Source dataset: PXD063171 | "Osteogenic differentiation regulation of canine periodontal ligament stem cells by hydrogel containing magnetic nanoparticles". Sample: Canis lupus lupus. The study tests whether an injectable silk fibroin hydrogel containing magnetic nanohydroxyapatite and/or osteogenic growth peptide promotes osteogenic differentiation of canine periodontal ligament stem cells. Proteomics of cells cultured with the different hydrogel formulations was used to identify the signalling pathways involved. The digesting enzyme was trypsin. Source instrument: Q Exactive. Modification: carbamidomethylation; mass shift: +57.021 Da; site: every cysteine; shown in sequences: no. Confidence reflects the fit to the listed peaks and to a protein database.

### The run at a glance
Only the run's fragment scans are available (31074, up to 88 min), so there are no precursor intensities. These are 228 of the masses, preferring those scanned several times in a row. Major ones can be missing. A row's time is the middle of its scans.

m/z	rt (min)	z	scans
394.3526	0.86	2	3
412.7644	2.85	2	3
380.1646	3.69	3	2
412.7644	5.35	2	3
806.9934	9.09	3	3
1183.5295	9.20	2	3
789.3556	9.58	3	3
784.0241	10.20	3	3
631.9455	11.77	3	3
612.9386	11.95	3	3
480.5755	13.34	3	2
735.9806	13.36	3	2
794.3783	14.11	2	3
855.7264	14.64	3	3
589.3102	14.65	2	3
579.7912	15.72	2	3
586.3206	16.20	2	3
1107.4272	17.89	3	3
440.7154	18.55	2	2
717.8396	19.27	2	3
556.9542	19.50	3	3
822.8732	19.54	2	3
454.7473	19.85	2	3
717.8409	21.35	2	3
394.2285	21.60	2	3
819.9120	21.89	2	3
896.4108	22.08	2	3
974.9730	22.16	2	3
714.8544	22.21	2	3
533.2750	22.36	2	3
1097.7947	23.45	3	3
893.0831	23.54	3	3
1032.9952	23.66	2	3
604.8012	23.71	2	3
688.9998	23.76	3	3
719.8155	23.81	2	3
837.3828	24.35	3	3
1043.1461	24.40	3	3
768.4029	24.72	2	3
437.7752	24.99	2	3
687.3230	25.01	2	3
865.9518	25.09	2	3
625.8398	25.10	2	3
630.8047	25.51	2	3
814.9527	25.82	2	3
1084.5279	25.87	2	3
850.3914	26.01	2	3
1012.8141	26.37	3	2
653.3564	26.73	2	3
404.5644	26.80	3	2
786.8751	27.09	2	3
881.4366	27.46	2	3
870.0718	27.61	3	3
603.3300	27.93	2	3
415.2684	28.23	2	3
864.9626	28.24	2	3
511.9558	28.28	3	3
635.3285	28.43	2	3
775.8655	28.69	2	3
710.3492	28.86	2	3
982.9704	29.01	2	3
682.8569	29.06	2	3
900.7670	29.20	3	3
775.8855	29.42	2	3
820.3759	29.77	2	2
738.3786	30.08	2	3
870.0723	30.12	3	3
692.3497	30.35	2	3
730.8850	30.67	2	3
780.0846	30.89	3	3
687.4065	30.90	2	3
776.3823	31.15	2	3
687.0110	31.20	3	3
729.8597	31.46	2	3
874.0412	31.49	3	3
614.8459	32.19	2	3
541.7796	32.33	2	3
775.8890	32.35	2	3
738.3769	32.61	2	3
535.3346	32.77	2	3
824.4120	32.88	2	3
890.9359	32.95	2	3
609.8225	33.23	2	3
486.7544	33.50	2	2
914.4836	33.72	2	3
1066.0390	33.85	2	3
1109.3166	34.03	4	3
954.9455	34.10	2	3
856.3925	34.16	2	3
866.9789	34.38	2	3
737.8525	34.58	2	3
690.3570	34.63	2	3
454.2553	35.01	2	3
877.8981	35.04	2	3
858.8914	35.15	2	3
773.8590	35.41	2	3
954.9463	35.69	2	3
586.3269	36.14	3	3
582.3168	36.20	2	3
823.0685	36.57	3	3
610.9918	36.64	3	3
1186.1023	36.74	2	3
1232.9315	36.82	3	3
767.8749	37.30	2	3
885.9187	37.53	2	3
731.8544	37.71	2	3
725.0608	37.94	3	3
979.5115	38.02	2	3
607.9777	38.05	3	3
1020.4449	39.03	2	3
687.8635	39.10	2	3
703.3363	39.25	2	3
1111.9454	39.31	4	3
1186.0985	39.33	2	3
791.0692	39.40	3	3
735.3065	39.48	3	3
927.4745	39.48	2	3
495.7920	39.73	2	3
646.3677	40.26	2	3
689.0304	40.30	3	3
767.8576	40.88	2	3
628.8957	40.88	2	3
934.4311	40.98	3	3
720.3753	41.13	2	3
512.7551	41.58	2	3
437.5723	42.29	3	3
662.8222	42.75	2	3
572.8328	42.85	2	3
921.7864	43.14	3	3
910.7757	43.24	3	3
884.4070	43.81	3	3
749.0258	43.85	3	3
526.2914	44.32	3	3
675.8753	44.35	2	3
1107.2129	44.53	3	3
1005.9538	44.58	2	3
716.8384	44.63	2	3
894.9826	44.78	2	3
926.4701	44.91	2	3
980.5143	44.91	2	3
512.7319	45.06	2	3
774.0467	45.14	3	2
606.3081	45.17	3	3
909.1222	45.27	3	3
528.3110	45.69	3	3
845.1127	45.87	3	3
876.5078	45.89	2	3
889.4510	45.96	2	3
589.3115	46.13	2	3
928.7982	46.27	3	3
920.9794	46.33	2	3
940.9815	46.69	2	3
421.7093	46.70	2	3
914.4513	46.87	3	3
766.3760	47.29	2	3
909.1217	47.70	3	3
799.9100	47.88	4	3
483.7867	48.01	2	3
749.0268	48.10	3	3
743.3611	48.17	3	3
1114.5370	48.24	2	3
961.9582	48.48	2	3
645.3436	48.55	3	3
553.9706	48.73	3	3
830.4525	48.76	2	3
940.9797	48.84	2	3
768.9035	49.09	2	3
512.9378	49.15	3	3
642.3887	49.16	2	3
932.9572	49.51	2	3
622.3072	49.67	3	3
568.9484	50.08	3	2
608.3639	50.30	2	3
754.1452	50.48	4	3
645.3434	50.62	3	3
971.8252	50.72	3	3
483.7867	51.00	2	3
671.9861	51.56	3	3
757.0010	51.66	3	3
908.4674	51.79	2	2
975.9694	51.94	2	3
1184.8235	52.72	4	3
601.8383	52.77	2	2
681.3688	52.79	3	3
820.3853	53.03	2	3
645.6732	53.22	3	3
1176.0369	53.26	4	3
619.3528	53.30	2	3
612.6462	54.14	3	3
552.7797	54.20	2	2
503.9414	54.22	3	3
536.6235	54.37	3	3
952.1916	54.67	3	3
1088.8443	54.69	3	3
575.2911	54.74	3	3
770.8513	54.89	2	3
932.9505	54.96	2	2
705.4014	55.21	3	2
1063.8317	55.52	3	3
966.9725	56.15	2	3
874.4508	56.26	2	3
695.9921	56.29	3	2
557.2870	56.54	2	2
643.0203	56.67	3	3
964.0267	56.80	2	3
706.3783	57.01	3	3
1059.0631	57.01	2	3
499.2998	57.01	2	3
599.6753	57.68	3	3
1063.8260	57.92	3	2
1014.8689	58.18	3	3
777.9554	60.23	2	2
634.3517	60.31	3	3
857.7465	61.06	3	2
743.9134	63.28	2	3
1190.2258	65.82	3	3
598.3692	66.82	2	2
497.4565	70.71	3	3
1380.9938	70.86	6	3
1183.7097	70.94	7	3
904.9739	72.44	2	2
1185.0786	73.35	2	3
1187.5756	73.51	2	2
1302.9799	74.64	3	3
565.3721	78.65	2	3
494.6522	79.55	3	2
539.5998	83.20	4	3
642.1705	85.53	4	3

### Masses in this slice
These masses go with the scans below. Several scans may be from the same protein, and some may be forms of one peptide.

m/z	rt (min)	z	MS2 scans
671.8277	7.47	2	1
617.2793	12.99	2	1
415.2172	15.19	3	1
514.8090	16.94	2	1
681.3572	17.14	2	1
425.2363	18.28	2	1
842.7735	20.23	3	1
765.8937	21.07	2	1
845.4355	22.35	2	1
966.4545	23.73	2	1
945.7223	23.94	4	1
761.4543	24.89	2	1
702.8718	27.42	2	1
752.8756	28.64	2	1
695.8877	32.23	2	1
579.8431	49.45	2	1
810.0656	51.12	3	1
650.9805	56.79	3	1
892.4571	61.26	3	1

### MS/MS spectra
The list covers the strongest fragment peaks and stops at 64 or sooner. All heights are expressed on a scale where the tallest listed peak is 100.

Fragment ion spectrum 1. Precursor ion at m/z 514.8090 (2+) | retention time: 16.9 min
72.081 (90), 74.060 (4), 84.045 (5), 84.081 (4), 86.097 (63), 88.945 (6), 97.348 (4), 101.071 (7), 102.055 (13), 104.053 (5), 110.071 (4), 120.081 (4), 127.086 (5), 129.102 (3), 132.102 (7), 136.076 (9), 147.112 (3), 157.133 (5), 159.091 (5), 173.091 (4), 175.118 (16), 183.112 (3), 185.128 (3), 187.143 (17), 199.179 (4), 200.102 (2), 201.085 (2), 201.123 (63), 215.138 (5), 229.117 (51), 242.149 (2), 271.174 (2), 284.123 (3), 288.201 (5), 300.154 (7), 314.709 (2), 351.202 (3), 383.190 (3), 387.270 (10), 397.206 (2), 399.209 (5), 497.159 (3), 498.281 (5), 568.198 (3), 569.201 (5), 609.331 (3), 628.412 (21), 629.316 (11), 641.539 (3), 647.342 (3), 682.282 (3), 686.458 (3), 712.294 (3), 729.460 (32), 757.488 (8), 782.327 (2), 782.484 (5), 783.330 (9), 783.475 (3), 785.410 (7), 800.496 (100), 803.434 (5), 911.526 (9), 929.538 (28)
Possible identities:
- VEATLQVLR: confident
From: Rho GTPase activating protein 1 (ARHGAP1, A0A8C0SFP9)
Annotation:
  800.496 y7
  72.081 immonium V
  201.123 a2
  86.097 immonium L/I
  229.117 b2
  729.460 y6
  929.538 y8
  628.412 y5
  187.143 int. TL-CO
  175.118 y1
  102.055 immonium E
  387.270 y3
  911.526 y8-H2O
  101.071 immonium Q
  300.154 b3
  84.045 immonium E-H2O
  288.201 y2
  215.138 int. TL
  782.484 y7-H2O
  173.091 int. AT
  74.060 immonium T
  783.475 y7-NH3
  383.190 b4-H2O
  242.149 int. LQ
  314.709 y5 2+
  201.085 int. EA
  271.174 y2-NH3

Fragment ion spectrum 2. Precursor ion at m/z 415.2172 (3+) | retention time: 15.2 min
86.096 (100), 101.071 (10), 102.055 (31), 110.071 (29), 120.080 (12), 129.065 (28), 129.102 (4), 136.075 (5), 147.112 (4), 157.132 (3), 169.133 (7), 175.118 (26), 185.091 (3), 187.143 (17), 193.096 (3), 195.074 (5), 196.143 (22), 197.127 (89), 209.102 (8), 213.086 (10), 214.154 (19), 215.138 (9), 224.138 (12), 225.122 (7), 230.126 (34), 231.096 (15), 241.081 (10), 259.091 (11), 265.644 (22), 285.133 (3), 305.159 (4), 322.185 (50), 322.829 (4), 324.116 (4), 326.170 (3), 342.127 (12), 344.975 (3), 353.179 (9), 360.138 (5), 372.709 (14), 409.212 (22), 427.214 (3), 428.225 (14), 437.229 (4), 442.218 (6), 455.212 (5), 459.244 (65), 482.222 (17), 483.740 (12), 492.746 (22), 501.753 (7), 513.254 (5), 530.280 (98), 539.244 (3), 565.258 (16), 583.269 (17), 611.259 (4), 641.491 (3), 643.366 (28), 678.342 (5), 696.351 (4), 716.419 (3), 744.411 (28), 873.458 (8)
Possible identities:
- QIEETLAHFR: probable
From: hexokinase (HK1, A0A8C0PYV8)
Annotation:
  86.096 immonium L/I
  530.280 y4
  197.127 int. TL-H2O
  459.244 y3
  322.185 y2
  230.126 y3 2+
  102.055 immonium E
  110.071 immonium H
  643.366 y5
  744.411 y6
  175.118 y1
  265.644 y4 2+
  409.212 prec-H2O 3+
  492.746 y8-H2O 2+
  214.154 a2
  583.269 b5-H2O
  187.143 int. TL-CO
  482.222 b4-H2O
  231.096 int. ET
  372.709 y6 2+
  428.225 y7-H2O 2+
  120.080 immonium F
  224.138 b2-H2O
  342.127 int. EET-H2O
  259.091 int. EE
  213.086 int. ET-H2O
  241.081 int. EE-H2O
  101.071 a1
  215.138 int. TL
  353.179 b3-H2O
  873.458 y7
  209.102 int. AH
  225.122 b2-NH3
  501.753 y8 2+
  442.218 y3-NH3
  360.138 int. EET
  513.254 y4-NH3
  437.229 y7 2+
  696.351 b6-H2O
  305.159 y2-NH3
  285.133 int. HF

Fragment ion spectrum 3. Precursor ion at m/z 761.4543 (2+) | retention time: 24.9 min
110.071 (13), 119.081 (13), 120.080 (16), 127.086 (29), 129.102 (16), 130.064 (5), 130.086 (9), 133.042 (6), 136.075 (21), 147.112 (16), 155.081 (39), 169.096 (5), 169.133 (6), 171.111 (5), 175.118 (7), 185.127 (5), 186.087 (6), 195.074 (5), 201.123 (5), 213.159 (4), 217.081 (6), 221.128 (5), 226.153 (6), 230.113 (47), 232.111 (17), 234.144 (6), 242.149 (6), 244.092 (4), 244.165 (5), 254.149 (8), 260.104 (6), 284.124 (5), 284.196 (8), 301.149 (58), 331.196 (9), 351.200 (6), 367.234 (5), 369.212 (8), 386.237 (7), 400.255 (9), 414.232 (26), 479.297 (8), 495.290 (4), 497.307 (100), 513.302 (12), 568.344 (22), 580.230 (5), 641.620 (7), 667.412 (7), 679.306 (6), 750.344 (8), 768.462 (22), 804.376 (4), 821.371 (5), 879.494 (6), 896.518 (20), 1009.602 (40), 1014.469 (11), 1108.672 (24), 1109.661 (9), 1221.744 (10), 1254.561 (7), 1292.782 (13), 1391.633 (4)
Possible identities:
- TQALVLQTVAPPGVK: confident
From: Uncharacterized protein (A0A8I3PJM3)
Annotation:
  497.307 y5
  301.149 b3
  230.113 b2
  1009.602 y10
  155.081 int. PG
  127.086 int. PG-CO
  414.232 b4
  1108.672 y11
  768.462 y8
  568.344 y6
  896.518 y9
  129.102 y1-H2O
  147.112 y1
  1292.782 y13
  513.302 b5
  1221.744 y12
  130.086 y1-NH3
  400.255 y4
  369.212 int. TVAP
  254.149 int. PGV
  284.196 int. ALV
  667.412 y7
  386.237 a4
  879.494 y9-NH3
  351.200 int. PPGV
  242.149 int. LQ
  185.127 int. AL
  201.123 int. TV
  171.111 int. VA
  169.096 int. AP
  284.124 b3-NH3
  213.159 int. LV
  495.290 b5-H2O

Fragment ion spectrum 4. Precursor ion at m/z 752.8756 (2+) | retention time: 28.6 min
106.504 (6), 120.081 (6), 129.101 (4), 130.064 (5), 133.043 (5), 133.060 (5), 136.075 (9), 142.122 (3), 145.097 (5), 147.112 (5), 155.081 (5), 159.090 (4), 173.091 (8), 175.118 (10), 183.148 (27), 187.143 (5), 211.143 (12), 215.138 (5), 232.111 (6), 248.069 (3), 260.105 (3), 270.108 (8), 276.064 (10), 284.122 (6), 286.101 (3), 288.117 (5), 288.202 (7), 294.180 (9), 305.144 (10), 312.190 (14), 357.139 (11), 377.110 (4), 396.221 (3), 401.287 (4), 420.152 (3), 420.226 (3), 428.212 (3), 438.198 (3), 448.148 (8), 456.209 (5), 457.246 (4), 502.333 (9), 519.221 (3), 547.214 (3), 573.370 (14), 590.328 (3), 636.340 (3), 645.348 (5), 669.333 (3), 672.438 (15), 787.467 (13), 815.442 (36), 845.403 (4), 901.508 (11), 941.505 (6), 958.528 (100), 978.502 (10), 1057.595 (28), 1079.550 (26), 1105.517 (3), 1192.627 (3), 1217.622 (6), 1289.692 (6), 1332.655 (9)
Possible identities:
- ATDCVGNDVATLLR: confident
From: hexokinase (HK1, A0A8C0PYV8)
Annotation:
  958.528 y9
  1057.595 y10
  672.438 y6
  573.370 y5
  787.467 y7
  901.508 y8
  276.064 int. DC
  175.118 y1
  1332.655 y12
  502.333 y4
  448.148 b4
  270.108 b3-H2O
  173.091 b2
  288.202 y2
  941.505 y9-NH3
  232.111 int. CV-CO
  1217.622 y11
  187.143 int. TL-CO
  215.138 int. TL
  155.081 b2-H2O
  288.117 b3
  145.097 a2
  133.043 immonium C(cam)
  401.287 y3
  377.110 int. TDC
  420.152 a4
  547.214 b5
  519.221 a5
  248.069 int. DC-CO
  260.105 int. CV

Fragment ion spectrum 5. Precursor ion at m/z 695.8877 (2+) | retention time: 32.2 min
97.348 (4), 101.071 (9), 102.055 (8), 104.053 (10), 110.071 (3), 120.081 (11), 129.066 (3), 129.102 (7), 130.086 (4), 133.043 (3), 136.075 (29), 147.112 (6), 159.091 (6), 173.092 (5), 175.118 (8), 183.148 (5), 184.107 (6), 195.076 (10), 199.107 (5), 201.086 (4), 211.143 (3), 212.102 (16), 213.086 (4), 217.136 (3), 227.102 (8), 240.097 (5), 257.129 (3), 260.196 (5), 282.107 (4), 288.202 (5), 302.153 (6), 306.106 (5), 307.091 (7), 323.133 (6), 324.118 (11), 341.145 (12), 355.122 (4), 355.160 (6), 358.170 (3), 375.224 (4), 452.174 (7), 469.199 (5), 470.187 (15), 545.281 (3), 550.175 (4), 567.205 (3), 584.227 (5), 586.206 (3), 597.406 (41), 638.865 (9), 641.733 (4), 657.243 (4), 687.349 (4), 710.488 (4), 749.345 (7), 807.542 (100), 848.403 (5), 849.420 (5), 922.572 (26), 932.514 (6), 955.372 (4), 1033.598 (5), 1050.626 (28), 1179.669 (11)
Possible identities:
- NPEQDPIPLVLR: confident
From: Rho GTPase activating protein 1 (ARHGAP1, A0A8C0SFP9)
Annotation:
  807.542 y7
  597.406 y5
  1050.626 y9
  922.572 y8
  212.102 b2
  470.187 int. PEQD
  341.145 b3
  1179.669 y10
  324.118 b3-NH3
  195.076 b2-NH3
  101.071 immonium Q
  638.865 y11 2+
  175.118 y1
  102.055 immonium E
  227.102 int. PE
  452.174 b4-NH3
  184.107 a2
  323.133 b3-H2O
  355.160 int. PEQ
  1033.598 y9-NH3
  584.227 b5
  183.148 int. PI-CO
  469.199 b4
  288.202 y2
  199.107 int. PE-CO
  213.086 int. DP
  710.488 y6
  567.205 b5-NH3
  211.143 int. PI

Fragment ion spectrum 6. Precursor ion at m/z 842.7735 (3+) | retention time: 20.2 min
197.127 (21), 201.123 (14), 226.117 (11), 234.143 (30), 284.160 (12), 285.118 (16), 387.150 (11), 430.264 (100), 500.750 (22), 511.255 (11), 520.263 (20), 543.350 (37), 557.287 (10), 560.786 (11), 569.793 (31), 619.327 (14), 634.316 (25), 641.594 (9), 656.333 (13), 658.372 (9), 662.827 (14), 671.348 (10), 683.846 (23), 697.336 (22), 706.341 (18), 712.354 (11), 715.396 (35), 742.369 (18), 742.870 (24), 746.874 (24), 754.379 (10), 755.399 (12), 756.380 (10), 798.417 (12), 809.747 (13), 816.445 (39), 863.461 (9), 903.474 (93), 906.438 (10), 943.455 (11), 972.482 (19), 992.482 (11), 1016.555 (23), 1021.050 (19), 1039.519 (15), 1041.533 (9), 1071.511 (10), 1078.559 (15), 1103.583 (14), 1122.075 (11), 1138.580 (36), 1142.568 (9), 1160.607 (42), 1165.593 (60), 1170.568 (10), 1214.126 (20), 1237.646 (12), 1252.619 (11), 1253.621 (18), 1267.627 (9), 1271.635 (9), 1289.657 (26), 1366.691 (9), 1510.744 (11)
Possible identities:
- VPSSDLRPGGATVEGSLSTGDLPVSK: confident
From: Uncharacterized protein (A0A8I3PJM3)
Annotation:
  430.264 y4
  903.474 y9
  1165.593 y24 2+
  1160.607 y12
  816.445 y8
  543.350 y5
  1138.580 b12
  715.396 y7
  569.793 b12 2+
  234.143 y2
  1289.657 y13
  746.874 b16-H2O 2+
  683.846 b14 2+
  1016.555 y10
  197.127 b2
  1214.126 y25 2+
  1021.050 y21 2+
  1078.559 y22 2+
  201.123 int. TV
  619.327 b13 2+
  1103.583 y11
  656.333 int. PSSDLR
  809.747 y25 3+
  755.399 b7
  284.160 b3
  1237.646 b13
  992.482 b21 2+
  712.354 b15 2+
  387.150 int. PSSD
  1122.075 y23 2+
  560.786 b12-H2O 2+
  1510.744 b16
  1366.691 b14
  658.372 y6
  1271.635 y13-H2O

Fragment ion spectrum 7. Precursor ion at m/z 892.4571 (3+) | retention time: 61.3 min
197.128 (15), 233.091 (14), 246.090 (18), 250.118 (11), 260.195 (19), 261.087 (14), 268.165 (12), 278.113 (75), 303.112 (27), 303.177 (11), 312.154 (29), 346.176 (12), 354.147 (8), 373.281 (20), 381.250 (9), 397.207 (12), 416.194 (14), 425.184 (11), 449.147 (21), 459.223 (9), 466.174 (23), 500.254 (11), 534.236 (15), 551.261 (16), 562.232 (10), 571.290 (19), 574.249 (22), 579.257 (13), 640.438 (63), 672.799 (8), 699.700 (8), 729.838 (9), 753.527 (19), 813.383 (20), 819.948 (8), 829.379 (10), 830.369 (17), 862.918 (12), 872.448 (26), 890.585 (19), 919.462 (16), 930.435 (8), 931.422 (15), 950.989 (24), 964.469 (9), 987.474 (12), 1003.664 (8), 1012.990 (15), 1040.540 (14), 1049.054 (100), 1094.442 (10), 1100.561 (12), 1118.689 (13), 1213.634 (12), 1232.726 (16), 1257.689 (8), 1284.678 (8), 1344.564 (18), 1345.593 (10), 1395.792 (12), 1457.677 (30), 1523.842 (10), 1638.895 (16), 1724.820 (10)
Possible identities:
- YNMGLPVDFDQYNDLHLPAVILK: confident
From: Rho GTPase activating protein 1 (ARHGAP1, A0A8C0SFP9)
Annotation:
  1049.054 y18 2+
  278.113 b2
  640.438 y6
  312.154 int. PVD
  303.112 int. NMG
  950.989 y16 2+
  466.174 b4
  574.249 int. PVDFD
  449.147 b4-NH3
  373.281 y3
  260.195 y2
  753.527 y7
  890.585 y8
  246.090 int. NM
  551.261 a5
  1638.895 y14
  1232.726 y11
  197.128 int. PV
  416.194 int. NMGL
  1040.540 y18-NH3 2+
  261.087 b2-NH3
  1118.689 y10
  579.257 b5
  1395.792 y12
  268.165 int. GLP
  250.118 a2
  562.232 b5-NH3
  1523.842 y13
  381.250 int. LPAV
  459.223 int. PVDF
  1003.664 y9
  819.948 y14 2+

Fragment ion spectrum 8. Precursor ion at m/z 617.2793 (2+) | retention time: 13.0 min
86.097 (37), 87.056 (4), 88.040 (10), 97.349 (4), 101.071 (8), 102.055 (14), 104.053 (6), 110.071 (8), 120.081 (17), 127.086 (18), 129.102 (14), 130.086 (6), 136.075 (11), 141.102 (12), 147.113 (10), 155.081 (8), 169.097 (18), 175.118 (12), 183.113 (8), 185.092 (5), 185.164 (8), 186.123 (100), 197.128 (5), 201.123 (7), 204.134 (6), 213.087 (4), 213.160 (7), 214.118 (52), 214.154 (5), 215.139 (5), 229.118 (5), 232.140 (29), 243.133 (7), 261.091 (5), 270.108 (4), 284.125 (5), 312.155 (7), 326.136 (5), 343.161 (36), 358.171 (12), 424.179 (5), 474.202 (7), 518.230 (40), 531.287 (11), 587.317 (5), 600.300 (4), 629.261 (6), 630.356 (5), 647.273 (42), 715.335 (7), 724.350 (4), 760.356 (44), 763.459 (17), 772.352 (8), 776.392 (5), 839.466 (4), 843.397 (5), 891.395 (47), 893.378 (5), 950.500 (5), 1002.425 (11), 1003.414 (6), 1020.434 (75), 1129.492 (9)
Possible identities:
- NVEMLEGNDGR: confident
From: hexokinase (HK1, A0A8C0PYV8)
Annotation:
  186.123 a2
  1020.434 y9
  214.118 b2
  891.395 y8
  760.356 y7
  647.273 y6
  518.230 y5
  86.097 immonium L/I
  343.161 b3
  232.140 y2
  102.055 immonium E
  175.118 y1
  1002.425 b9
  88.040 immonium D
  201.123 int. VE-CO
  243.133 int. LE
  474.202 b4
  629.261 y6-H2O
  1003.414 y9-NH3
  104.053 immonium M
  326.136 b3-NH3
  229.118 int. VE
  215.139 int. LE-CO
  261.091 int. EM
  87.056 a1

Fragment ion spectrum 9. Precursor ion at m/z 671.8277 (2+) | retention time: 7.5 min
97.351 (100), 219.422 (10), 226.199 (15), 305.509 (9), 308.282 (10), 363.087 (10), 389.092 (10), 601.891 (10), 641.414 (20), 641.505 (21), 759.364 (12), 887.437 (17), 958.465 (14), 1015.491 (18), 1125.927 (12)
Possible identities:
- AGAGAGAGAAAGEAGGAR: possible
From: Very-long-chain (3R)-3-hydroxyacyl-CoA dehydratase (HACD2, A0A8I3PIH1), if the peptide is right
Annotation:
  1015.491 y13
  887.437 y11
  958.465 y12
  759.364 y9

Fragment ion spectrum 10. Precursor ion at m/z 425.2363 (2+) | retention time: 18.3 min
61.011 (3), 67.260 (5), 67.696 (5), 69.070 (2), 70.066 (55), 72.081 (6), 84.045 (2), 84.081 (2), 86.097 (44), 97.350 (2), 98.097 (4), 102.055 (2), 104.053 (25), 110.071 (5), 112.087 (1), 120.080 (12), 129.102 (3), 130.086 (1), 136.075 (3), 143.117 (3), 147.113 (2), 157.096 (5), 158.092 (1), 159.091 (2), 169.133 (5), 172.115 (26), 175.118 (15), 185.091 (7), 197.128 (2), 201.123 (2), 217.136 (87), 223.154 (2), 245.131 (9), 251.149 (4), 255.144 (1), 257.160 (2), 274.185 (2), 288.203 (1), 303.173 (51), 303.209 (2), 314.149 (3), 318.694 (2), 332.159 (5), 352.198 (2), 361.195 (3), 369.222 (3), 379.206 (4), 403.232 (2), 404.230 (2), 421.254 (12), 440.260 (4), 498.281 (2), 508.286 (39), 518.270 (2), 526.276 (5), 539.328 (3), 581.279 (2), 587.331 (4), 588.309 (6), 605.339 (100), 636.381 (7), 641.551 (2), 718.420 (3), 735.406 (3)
Possible identities:
- MLPSFVR: confident
From: hexokinase (HK1, A0A8C0PYV8)
Annotation:
  605.339 y5
  217.136 a2
  70.066 immonium P
  303.173 y5 2+
  86.097 immonium L/I
  508.286 y4
  104.053 immonium M
  175.118 y1
  421.254 y3
  120.080 immonium F
  245.131 b2
  185.091 int. PS
  72.081 immonium V
  588.309 y5-NH3
  332.159 int. PSF
  157.096 int. PS-CO
  587.331 y5-H2O
  718.420 y6
  314.149 int. PSF-H2O
  274.185 y2
  257.160 y2-NH3
  404.230 y3-NH3
  112.087 immonium R-NH3
  158.092 y1-NH3

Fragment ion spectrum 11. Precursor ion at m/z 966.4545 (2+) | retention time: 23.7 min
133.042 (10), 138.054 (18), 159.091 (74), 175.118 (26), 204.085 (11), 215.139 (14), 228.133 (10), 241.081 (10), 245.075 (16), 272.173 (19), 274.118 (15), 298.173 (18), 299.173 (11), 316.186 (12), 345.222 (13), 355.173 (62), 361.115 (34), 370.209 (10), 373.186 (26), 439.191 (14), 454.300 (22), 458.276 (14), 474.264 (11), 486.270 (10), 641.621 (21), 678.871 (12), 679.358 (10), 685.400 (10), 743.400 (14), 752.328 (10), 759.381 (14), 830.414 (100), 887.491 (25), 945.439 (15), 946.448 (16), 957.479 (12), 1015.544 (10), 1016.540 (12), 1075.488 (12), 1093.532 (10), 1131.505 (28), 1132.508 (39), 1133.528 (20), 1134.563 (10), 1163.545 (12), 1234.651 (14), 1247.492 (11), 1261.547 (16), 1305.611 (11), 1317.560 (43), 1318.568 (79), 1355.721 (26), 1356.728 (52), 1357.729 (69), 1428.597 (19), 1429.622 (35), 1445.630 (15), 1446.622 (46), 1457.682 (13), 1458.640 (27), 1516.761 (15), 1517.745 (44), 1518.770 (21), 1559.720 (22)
Possible identities:
- VSWIQGEGEDPCVEAVR with an M+1 precursor: confident
From: Hexosyltransferase (CHPF2, A0A8C0Q9N8)
Annotation:
  830.414 y7
  1318.568 y12 isotope
  159.091 immonium W
  355.173 b3-H2O
  1446.622 y13 isotope
  1317.560 y12
  1132.508 y10 isotope
  1131.505 y10
  373.186 b3
  175.118 y1
  1428.597 y13-NH3
  946.448 y8 isotope
  1445.630 y13
  945.439 y8
  458.276 a4
  345.222 y3
  474.264 y4
  486.270 b4
  133.042 immonium C(cam)

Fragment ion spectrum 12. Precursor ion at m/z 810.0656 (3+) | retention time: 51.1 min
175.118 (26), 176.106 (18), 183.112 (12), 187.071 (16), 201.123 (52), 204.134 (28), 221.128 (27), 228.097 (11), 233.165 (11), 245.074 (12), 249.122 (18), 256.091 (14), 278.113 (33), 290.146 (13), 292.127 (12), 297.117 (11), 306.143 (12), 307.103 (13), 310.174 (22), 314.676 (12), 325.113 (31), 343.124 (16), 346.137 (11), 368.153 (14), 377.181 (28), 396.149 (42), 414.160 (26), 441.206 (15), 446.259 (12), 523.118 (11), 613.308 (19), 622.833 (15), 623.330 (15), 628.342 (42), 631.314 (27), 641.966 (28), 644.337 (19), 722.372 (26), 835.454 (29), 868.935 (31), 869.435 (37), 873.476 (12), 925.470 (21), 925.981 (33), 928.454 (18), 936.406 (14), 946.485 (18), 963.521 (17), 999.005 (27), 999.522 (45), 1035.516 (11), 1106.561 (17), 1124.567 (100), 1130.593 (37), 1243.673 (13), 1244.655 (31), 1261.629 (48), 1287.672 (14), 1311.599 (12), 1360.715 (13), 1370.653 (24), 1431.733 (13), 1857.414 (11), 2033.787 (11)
Possible identities:
- EGSSAFLSAFAVHPVSEGTLMYK: probable
From: Hexosyltransferase (CHPF2, A0A8C0Q9N8)
Annotation:
  1124.567 y10
  1261.629 y11
  869.435 y16 2+ isotope
  868.935 y16 2+
  377.181 int. SAFA
  631.314 y11 2+
  999.005 y18 2+
  414.160 b5-H2O
  310.174 y2
  925.470 y17 2+
  928.454 y8
  1106.561 y10-H2O
  187.071 b2
  343.124 b4-H2O
  256.091 b3-H2O
  1431.733 y13
  1360.715 y12
  306.143 int. SAF
Likely also present: FTDEYQLFEELGK [z=2] - y2 204.134, b2 249.122, y4 446.259, y6 722.372, y7 835.454, y11 1370.653

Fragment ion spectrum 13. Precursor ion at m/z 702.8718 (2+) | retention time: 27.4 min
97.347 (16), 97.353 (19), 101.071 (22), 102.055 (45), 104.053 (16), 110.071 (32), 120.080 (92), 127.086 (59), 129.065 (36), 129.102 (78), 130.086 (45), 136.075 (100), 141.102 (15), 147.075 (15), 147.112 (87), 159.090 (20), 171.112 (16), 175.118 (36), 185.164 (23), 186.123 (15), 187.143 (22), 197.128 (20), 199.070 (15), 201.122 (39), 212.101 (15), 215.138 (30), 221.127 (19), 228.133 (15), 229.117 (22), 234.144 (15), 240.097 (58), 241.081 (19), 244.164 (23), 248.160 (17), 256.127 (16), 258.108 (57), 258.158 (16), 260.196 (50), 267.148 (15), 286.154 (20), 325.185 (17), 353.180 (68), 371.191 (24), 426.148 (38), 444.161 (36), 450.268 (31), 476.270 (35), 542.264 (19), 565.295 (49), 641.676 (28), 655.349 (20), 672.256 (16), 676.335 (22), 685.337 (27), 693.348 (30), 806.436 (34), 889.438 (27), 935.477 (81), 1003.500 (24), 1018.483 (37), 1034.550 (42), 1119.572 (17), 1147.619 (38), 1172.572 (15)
Possible identities:
- EQLVELQN(+0.98)GFVK: confident
From: Golgin A2 (GOLGA2, A0A8C0SKX5)
Annotation:
  120.080 immonium F
  147.112 y1
  935.477 y8
  129.102 y1-H2O
  353.180 b3-H2O
  240.097 b2-H2O
  258.108 b2
  565.295 y5
  130.086 y1-NH3
  102.055 a1
  1034.550 y9
  1147.619 y10
  806.436 y7
  450.268 y4
  693.348 y6
  371.191 b3
  101.071 immonium Q
  676.335 y6-NH3
  241.081 b2-NH3

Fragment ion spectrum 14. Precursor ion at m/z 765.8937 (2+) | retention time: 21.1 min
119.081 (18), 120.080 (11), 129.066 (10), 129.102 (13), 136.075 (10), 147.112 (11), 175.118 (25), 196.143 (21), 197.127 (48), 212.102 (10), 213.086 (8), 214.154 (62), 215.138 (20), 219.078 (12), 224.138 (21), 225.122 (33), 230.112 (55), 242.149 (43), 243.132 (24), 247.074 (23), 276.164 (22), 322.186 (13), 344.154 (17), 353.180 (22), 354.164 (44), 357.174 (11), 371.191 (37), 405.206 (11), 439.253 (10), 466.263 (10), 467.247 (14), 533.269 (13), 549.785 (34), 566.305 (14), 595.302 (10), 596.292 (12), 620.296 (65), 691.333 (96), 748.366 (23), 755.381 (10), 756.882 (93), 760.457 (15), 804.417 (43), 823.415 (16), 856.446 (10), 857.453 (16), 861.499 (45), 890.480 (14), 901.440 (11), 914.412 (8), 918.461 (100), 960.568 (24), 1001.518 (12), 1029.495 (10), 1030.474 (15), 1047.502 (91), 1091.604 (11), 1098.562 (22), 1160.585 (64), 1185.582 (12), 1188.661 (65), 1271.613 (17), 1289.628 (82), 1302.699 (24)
Possible identities:
- QLELENLASQETR: confident
From: Tyrosine-protein phosphatase non-receptor type (PTPN1, A0A8C0S9Y1)
Annotation:
  918.461 y8
  691.333 y6
  756.882 prec-H2O 2+
  1047.502 y9
  1289.628 y11
  620.296 y5
  1160.585 y10
  214.154 a2
  354.164 b3-NH3
  242.149 b2
  804.417 y7
  371.191 b3
  225.122 b2-NH3
  175.118 y1
  243.132 int. LE
  353.180 b3-H2O
  276.164 y2
  224.138 b2-H2O
  215.138 int. LE-CO
  1271.613 y11-H2O
  823.415 b7-NH3
  1030.474 y9-NH3
  467.247 b4-NH3
  533.269 y4
  596.292 b5-NH3
  405.206 y3
  901.440 y8-NH3
  357.174 int. LEN
  466.263 b4-H2O
  1029.495 y9-H2O
  595.302 b5-H2O
Likely also present: TQNPMVTGTSVLGVK [z=2] - y1 147.112, b2 230.112, b3 344.154, y8 760.457, y9 861.499, y10 960.568, y11 1091.604, y12 1188.661, y13 1302.699

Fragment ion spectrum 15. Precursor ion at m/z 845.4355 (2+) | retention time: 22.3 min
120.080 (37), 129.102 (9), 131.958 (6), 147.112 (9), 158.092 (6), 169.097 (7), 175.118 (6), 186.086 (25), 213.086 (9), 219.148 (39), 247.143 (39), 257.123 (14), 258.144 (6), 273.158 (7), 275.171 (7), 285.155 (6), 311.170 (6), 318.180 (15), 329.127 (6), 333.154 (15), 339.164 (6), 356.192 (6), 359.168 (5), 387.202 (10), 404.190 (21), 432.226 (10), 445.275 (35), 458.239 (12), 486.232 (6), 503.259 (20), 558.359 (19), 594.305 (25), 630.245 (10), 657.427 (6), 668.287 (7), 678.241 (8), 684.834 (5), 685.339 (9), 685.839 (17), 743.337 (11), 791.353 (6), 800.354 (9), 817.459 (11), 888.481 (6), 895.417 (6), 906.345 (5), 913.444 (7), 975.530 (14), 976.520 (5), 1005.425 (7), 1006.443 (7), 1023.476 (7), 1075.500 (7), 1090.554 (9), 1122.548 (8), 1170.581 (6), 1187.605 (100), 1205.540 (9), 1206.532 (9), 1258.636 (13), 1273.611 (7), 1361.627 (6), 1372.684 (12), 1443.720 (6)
Possible identities:
- VFANAPDSACVIGLQK: confident
From: ATP-dependent 6-phosphofructokinase (PFKL, A0A8C0SN90)
Annotation:
  1187.605 y11
  247.143 b2
  219.148 a2
  120.080 immonium F
  445.275 y4
  186.086 int. AN
  594.305 y11 2+
  404.190 int. FANA
  503.259 b5
  558.359 y5
  333.154 int. FAN
  318.180 b3
  975.530 y9
  257.123 int. ANA
  1258.636 y12
  1372.684 y13
  817.459 y7
  432.226 b4
  213.086 int. PD
  129.102 y1-H2O
  147.112 y1
  1090.554 y10
  169.097 int. AP
  275.171 y2
  1443.720 y14
  657.427 y6
  1170.581 y11-NH3
  486.232 b5-NH3
  258.144 y2-NH3
  158.092 int. AN-CO

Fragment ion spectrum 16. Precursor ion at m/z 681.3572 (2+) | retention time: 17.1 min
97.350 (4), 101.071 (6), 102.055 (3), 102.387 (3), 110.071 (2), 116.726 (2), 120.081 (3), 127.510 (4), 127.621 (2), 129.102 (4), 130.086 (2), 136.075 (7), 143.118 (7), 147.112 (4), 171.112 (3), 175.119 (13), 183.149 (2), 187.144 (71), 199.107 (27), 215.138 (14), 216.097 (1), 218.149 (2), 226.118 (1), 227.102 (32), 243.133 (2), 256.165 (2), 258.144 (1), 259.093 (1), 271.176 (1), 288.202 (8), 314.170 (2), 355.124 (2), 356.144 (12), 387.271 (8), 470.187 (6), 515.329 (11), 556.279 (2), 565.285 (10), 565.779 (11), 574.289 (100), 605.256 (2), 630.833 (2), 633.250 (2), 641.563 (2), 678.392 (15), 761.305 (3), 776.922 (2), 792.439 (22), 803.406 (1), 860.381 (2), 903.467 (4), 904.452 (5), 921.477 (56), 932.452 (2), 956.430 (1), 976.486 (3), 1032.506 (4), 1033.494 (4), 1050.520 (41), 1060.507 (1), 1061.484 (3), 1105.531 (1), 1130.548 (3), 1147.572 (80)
Possible identities:
- TLPEENYQVLR: confident
From: Rho GTPase activating protein 1 (ARHGAP1, A0A8C0SFP9)
Annotation:
  574.289 y9 2+
  1147.572 y9
  187.144 a2
  921.477 y7
  1050.520 y8
  227.102 int. PE
  199.107 int. PE-CO
  792.439 y6
  678.392 y5
  215.138 b2
  175.119 y1
  356.144 int. PEE
  515.329 y4
  565.779 y9-NH3 2+
  565.285 y9-H2O 2+
  288.202 y2
  387.271 y3
  136.075 immonium Y
  101.071 immonium Q
  470.187 int. PEEN
  904.452 y7-NH3
  1032.506 y8-H2O
  1033.494 y8-NH3
  903.467 y7-H2O
  1130.548 y9-NH3
  761.305 int. PEENYQ
  102.055 immonium E
  630.833 y10 2+
  633.250 int. PEENY
  271.176 y2-NH3
  259.093 int. EE

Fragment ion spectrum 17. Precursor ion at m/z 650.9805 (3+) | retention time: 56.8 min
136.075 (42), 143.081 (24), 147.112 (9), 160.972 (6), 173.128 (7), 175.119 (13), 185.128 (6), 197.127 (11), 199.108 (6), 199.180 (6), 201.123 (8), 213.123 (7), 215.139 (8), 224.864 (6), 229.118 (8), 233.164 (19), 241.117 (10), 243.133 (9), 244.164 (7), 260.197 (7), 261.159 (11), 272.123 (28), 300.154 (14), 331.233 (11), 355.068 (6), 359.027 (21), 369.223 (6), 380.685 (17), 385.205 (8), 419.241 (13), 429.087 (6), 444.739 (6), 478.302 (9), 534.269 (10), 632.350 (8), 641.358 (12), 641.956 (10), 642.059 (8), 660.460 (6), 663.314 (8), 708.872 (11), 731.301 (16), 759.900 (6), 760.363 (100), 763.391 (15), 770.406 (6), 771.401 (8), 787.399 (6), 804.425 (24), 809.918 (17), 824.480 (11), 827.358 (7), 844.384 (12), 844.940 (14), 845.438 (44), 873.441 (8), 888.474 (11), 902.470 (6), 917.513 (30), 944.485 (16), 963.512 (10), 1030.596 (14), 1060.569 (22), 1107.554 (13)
Possible identities:
- VEMENQIYAIPEDLMR: confident
From: a variant or close relative of hexokinase (HK1, A0A8C0PYV8)
Annotation:
  760.363 y6
  136.075 immonium Y
  380.685 y6 2+
  731.301 b6
  944.485 y8
  419.241 y3
  1107.554 y9
  175.119 y1
  844.384 b7
  534.269 y4
  663.314 y5
  201.123 a2
  229.118 b2
  873.441 y7
  827.358 b7-NH3

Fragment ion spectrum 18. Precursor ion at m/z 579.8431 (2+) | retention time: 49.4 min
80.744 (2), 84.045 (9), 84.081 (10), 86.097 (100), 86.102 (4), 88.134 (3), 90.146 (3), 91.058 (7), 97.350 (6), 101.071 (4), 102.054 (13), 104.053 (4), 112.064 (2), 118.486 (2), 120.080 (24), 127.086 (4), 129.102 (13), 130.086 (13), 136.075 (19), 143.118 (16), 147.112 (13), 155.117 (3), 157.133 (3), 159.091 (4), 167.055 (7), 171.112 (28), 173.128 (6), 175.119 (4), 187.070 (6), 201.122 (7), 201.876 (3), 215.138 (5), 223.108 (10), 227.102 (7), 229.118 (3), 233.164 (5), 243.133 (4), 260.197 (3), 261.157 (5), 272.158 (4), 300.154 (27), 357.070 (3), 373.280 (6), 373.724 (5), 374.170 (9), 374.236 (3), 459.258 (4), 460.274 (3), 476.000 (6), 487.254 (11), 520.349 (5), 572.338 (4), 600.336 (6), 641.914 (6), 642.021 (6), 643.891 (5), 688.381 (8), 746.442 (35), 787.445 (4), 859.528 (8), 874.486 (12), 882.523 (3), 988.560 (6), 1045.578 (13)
Possible identities:
- LGELPEFLLK: confident
From: Gastric triacylglycerol lipase (A0A8C0NT71)
Annotation:
  86.097 immonium L/I
  746.442 y6
  171.112 b2
  300.154 b3
  120.080 immonium F
  143.118 a2
  1045.578 y9
  102.054 immonium E
  130.086 y1-NH3
  129.102 y1-H2O
  147.112 y1
  487.254 int. LPEF
  84.081 immonium K-NH3
  374.170 int. PEF
  84.045 immonium E-H2O
  859.528 y7
  227.102 int. PE
  373.280 y3
  600.336 int. PEFLL
  187.070 int. GE
  988.560 y8
  261.157 int. FL
  520.349 y4
  233.164 int. FL-CO
  215.138 int. EL-CO
  373.724 y6 2+
  243.133 int. EL
  272.158 a3
  260.197 y2

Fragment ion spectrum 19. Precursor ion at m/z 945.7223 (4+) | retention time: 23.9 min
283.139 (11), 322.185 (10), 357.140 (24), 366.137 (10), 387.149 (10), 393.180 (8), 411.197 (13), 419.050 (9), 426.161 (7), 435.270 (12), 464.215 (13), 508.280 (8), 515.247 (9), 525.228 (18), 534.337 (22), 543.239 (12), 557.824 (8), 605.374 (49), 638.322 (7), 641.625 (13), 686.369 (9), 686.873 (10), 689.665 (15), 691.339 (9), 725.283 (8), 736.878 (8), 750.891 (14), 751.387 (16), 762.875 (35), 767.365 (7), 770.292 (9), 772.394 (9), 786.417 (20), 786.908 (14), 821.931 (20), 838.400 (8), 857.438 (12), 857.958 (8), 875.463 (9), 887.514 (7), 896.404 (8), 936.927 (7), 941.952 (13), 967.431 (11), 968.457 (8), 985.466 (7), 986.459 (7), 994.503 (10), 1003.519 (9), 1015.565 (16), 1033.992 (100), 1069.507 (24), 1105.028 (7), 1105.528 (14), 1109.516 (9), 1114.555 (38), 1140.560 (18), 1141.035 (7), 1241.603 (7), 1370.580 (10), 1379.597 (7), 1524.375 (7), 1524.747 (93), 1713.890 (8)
Possible identities:
- LAHLVAPGQQVQEEAAAPSGDSVPGETHQALQVAMDK: confident
From: Golgin A2 (GOLGA2, A0A8C0SKX5)
Annotation:
  1033.992 y20 2+
  1524.747 y14
  605.374 b6
  762.875 y14 2+
  357.140 int. PSGD
  1069.507 y21 2+
  534.337 b5
  821.931 b16 2+
  786.417 b15 2+
  1140.560 y23 2+
  751.387 b14 2+ isotope
  1015.565 b10
  689.665 y20 3+
  1105.528 y22 2+ isotope
  750.891 b14 2+
  411.197 int. PGQQ
  464.215 y4
  941.952 y18 2+
  857.438 b17 2+
  543.239 int. PSGDSV
  435.270 b4
  283.139 int. PGQ
  686.873 b13 2+ isotope
  387.149 int. QEE
  322.185 b3
  1003.519 y9
  686.369 b13 2+
  691.339 y6
  875.463 y8
  508.280 b10 2+
  1713.890 b17
  557.824 b11 2+
  393.180 y3
  887.514 b9
  1105.028 y22 2+
  638.322 int. PGQQVQ
  985.466 y19 2+

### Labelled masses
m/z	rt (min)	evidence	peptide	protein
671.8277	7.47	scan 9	AGAGAGAGAAAGEAGGAR (uncertain)	HACD2, if the peptide is right
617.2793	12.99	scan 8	NVEMLEGNDGR	HK1
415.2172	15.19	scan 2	QIEETLAHFR	HK1
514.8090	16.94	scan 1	VEATLQVLR	ARHGAP1
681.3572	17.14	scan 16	TLPEENYQVLR	ARHGAP1
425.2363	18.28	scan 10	MLPSFVR	HK1
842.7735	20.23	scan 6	VPSSDLRPGGATVEGSLSTGDLPVSK	Uncharacterized protein (A0A8I3PJM3)
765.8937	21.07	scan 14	QLELENLASQETR	PTPN1
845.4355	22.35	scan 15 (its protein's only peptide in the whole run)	VFANAPDSACVIGLQK	PFKL (rests on one peptide)
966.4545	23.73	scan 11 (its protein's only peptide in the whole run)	VSWIQGEGEDPCVEAVR with an M+1 precursor	CHPF2 (rests on one peptide)
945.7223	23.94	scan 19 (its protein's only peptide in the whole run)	LAHLVAPGQQVQEEAAAPSGDSVPGETHQALQVAMDK	GOLGA2 (rests on one peptide)
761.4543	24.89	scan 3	TQALVLQTVAPPGVK	Uncharacterized protein (A0A8I3PJM3)
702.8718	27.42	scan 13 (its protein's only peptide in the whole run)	EQLVELQN(+0.98)GFVK	GOLGA2 (rests on one peptide)
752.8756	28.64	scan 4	ATDCVGNDVATLLR	HK1
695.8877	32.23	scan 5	NPEQDPIPLVLR	ARHGAP1
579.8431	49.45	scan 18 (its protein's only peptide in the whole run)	LGELPEFLLK	Gastric triacylglycerol lipase (A0A8C0NT71) (rests on one peptide)
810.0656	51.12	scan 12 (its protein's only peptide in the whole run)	EGSSAFLSAFAVHPVSEGTLMYK	CHPF2 (rests on one peptide)
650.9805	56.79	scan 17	VEMENQIYAIPEDLMR	a variant or close relative of HK1
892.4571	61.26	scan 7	YNMGLPVDFDQYNDLHLPAVILK	ARHGAP1

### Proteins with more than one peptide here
- Scans 1, 5, 7 and 16: 4 peptides of Rho GTPase activating protein 1 (ARHGAP1, A0A8C0SFP9). These scans cover residues 263-274, 307-329 and 360-379 of its 492 residues.
- Scans 2, 4, 8, 10 and 17: 5 peptides of hexokinase (HK1, A0A8C0PYV8) or of its close relatives.
- Scans 3 and 6: 2 peptides of Uncharacterized protein (A0A8I3PJM3). These scans cover residues 105-119 and 168-193 of its 832 residues.
- Scans 11 and 12: 2 peptides of Hexosyltransferase (CHPF2, A0A8C0Q9N8). These scans cover residues 39-55 and 302-324 of its 780 residues.
- Scans 13 and 19: 2 peptides of Golgin A2 (GOLGA2, A0A8C0SKX5). These scans cover residues 569-580 and 781-817 of its 1014 residues.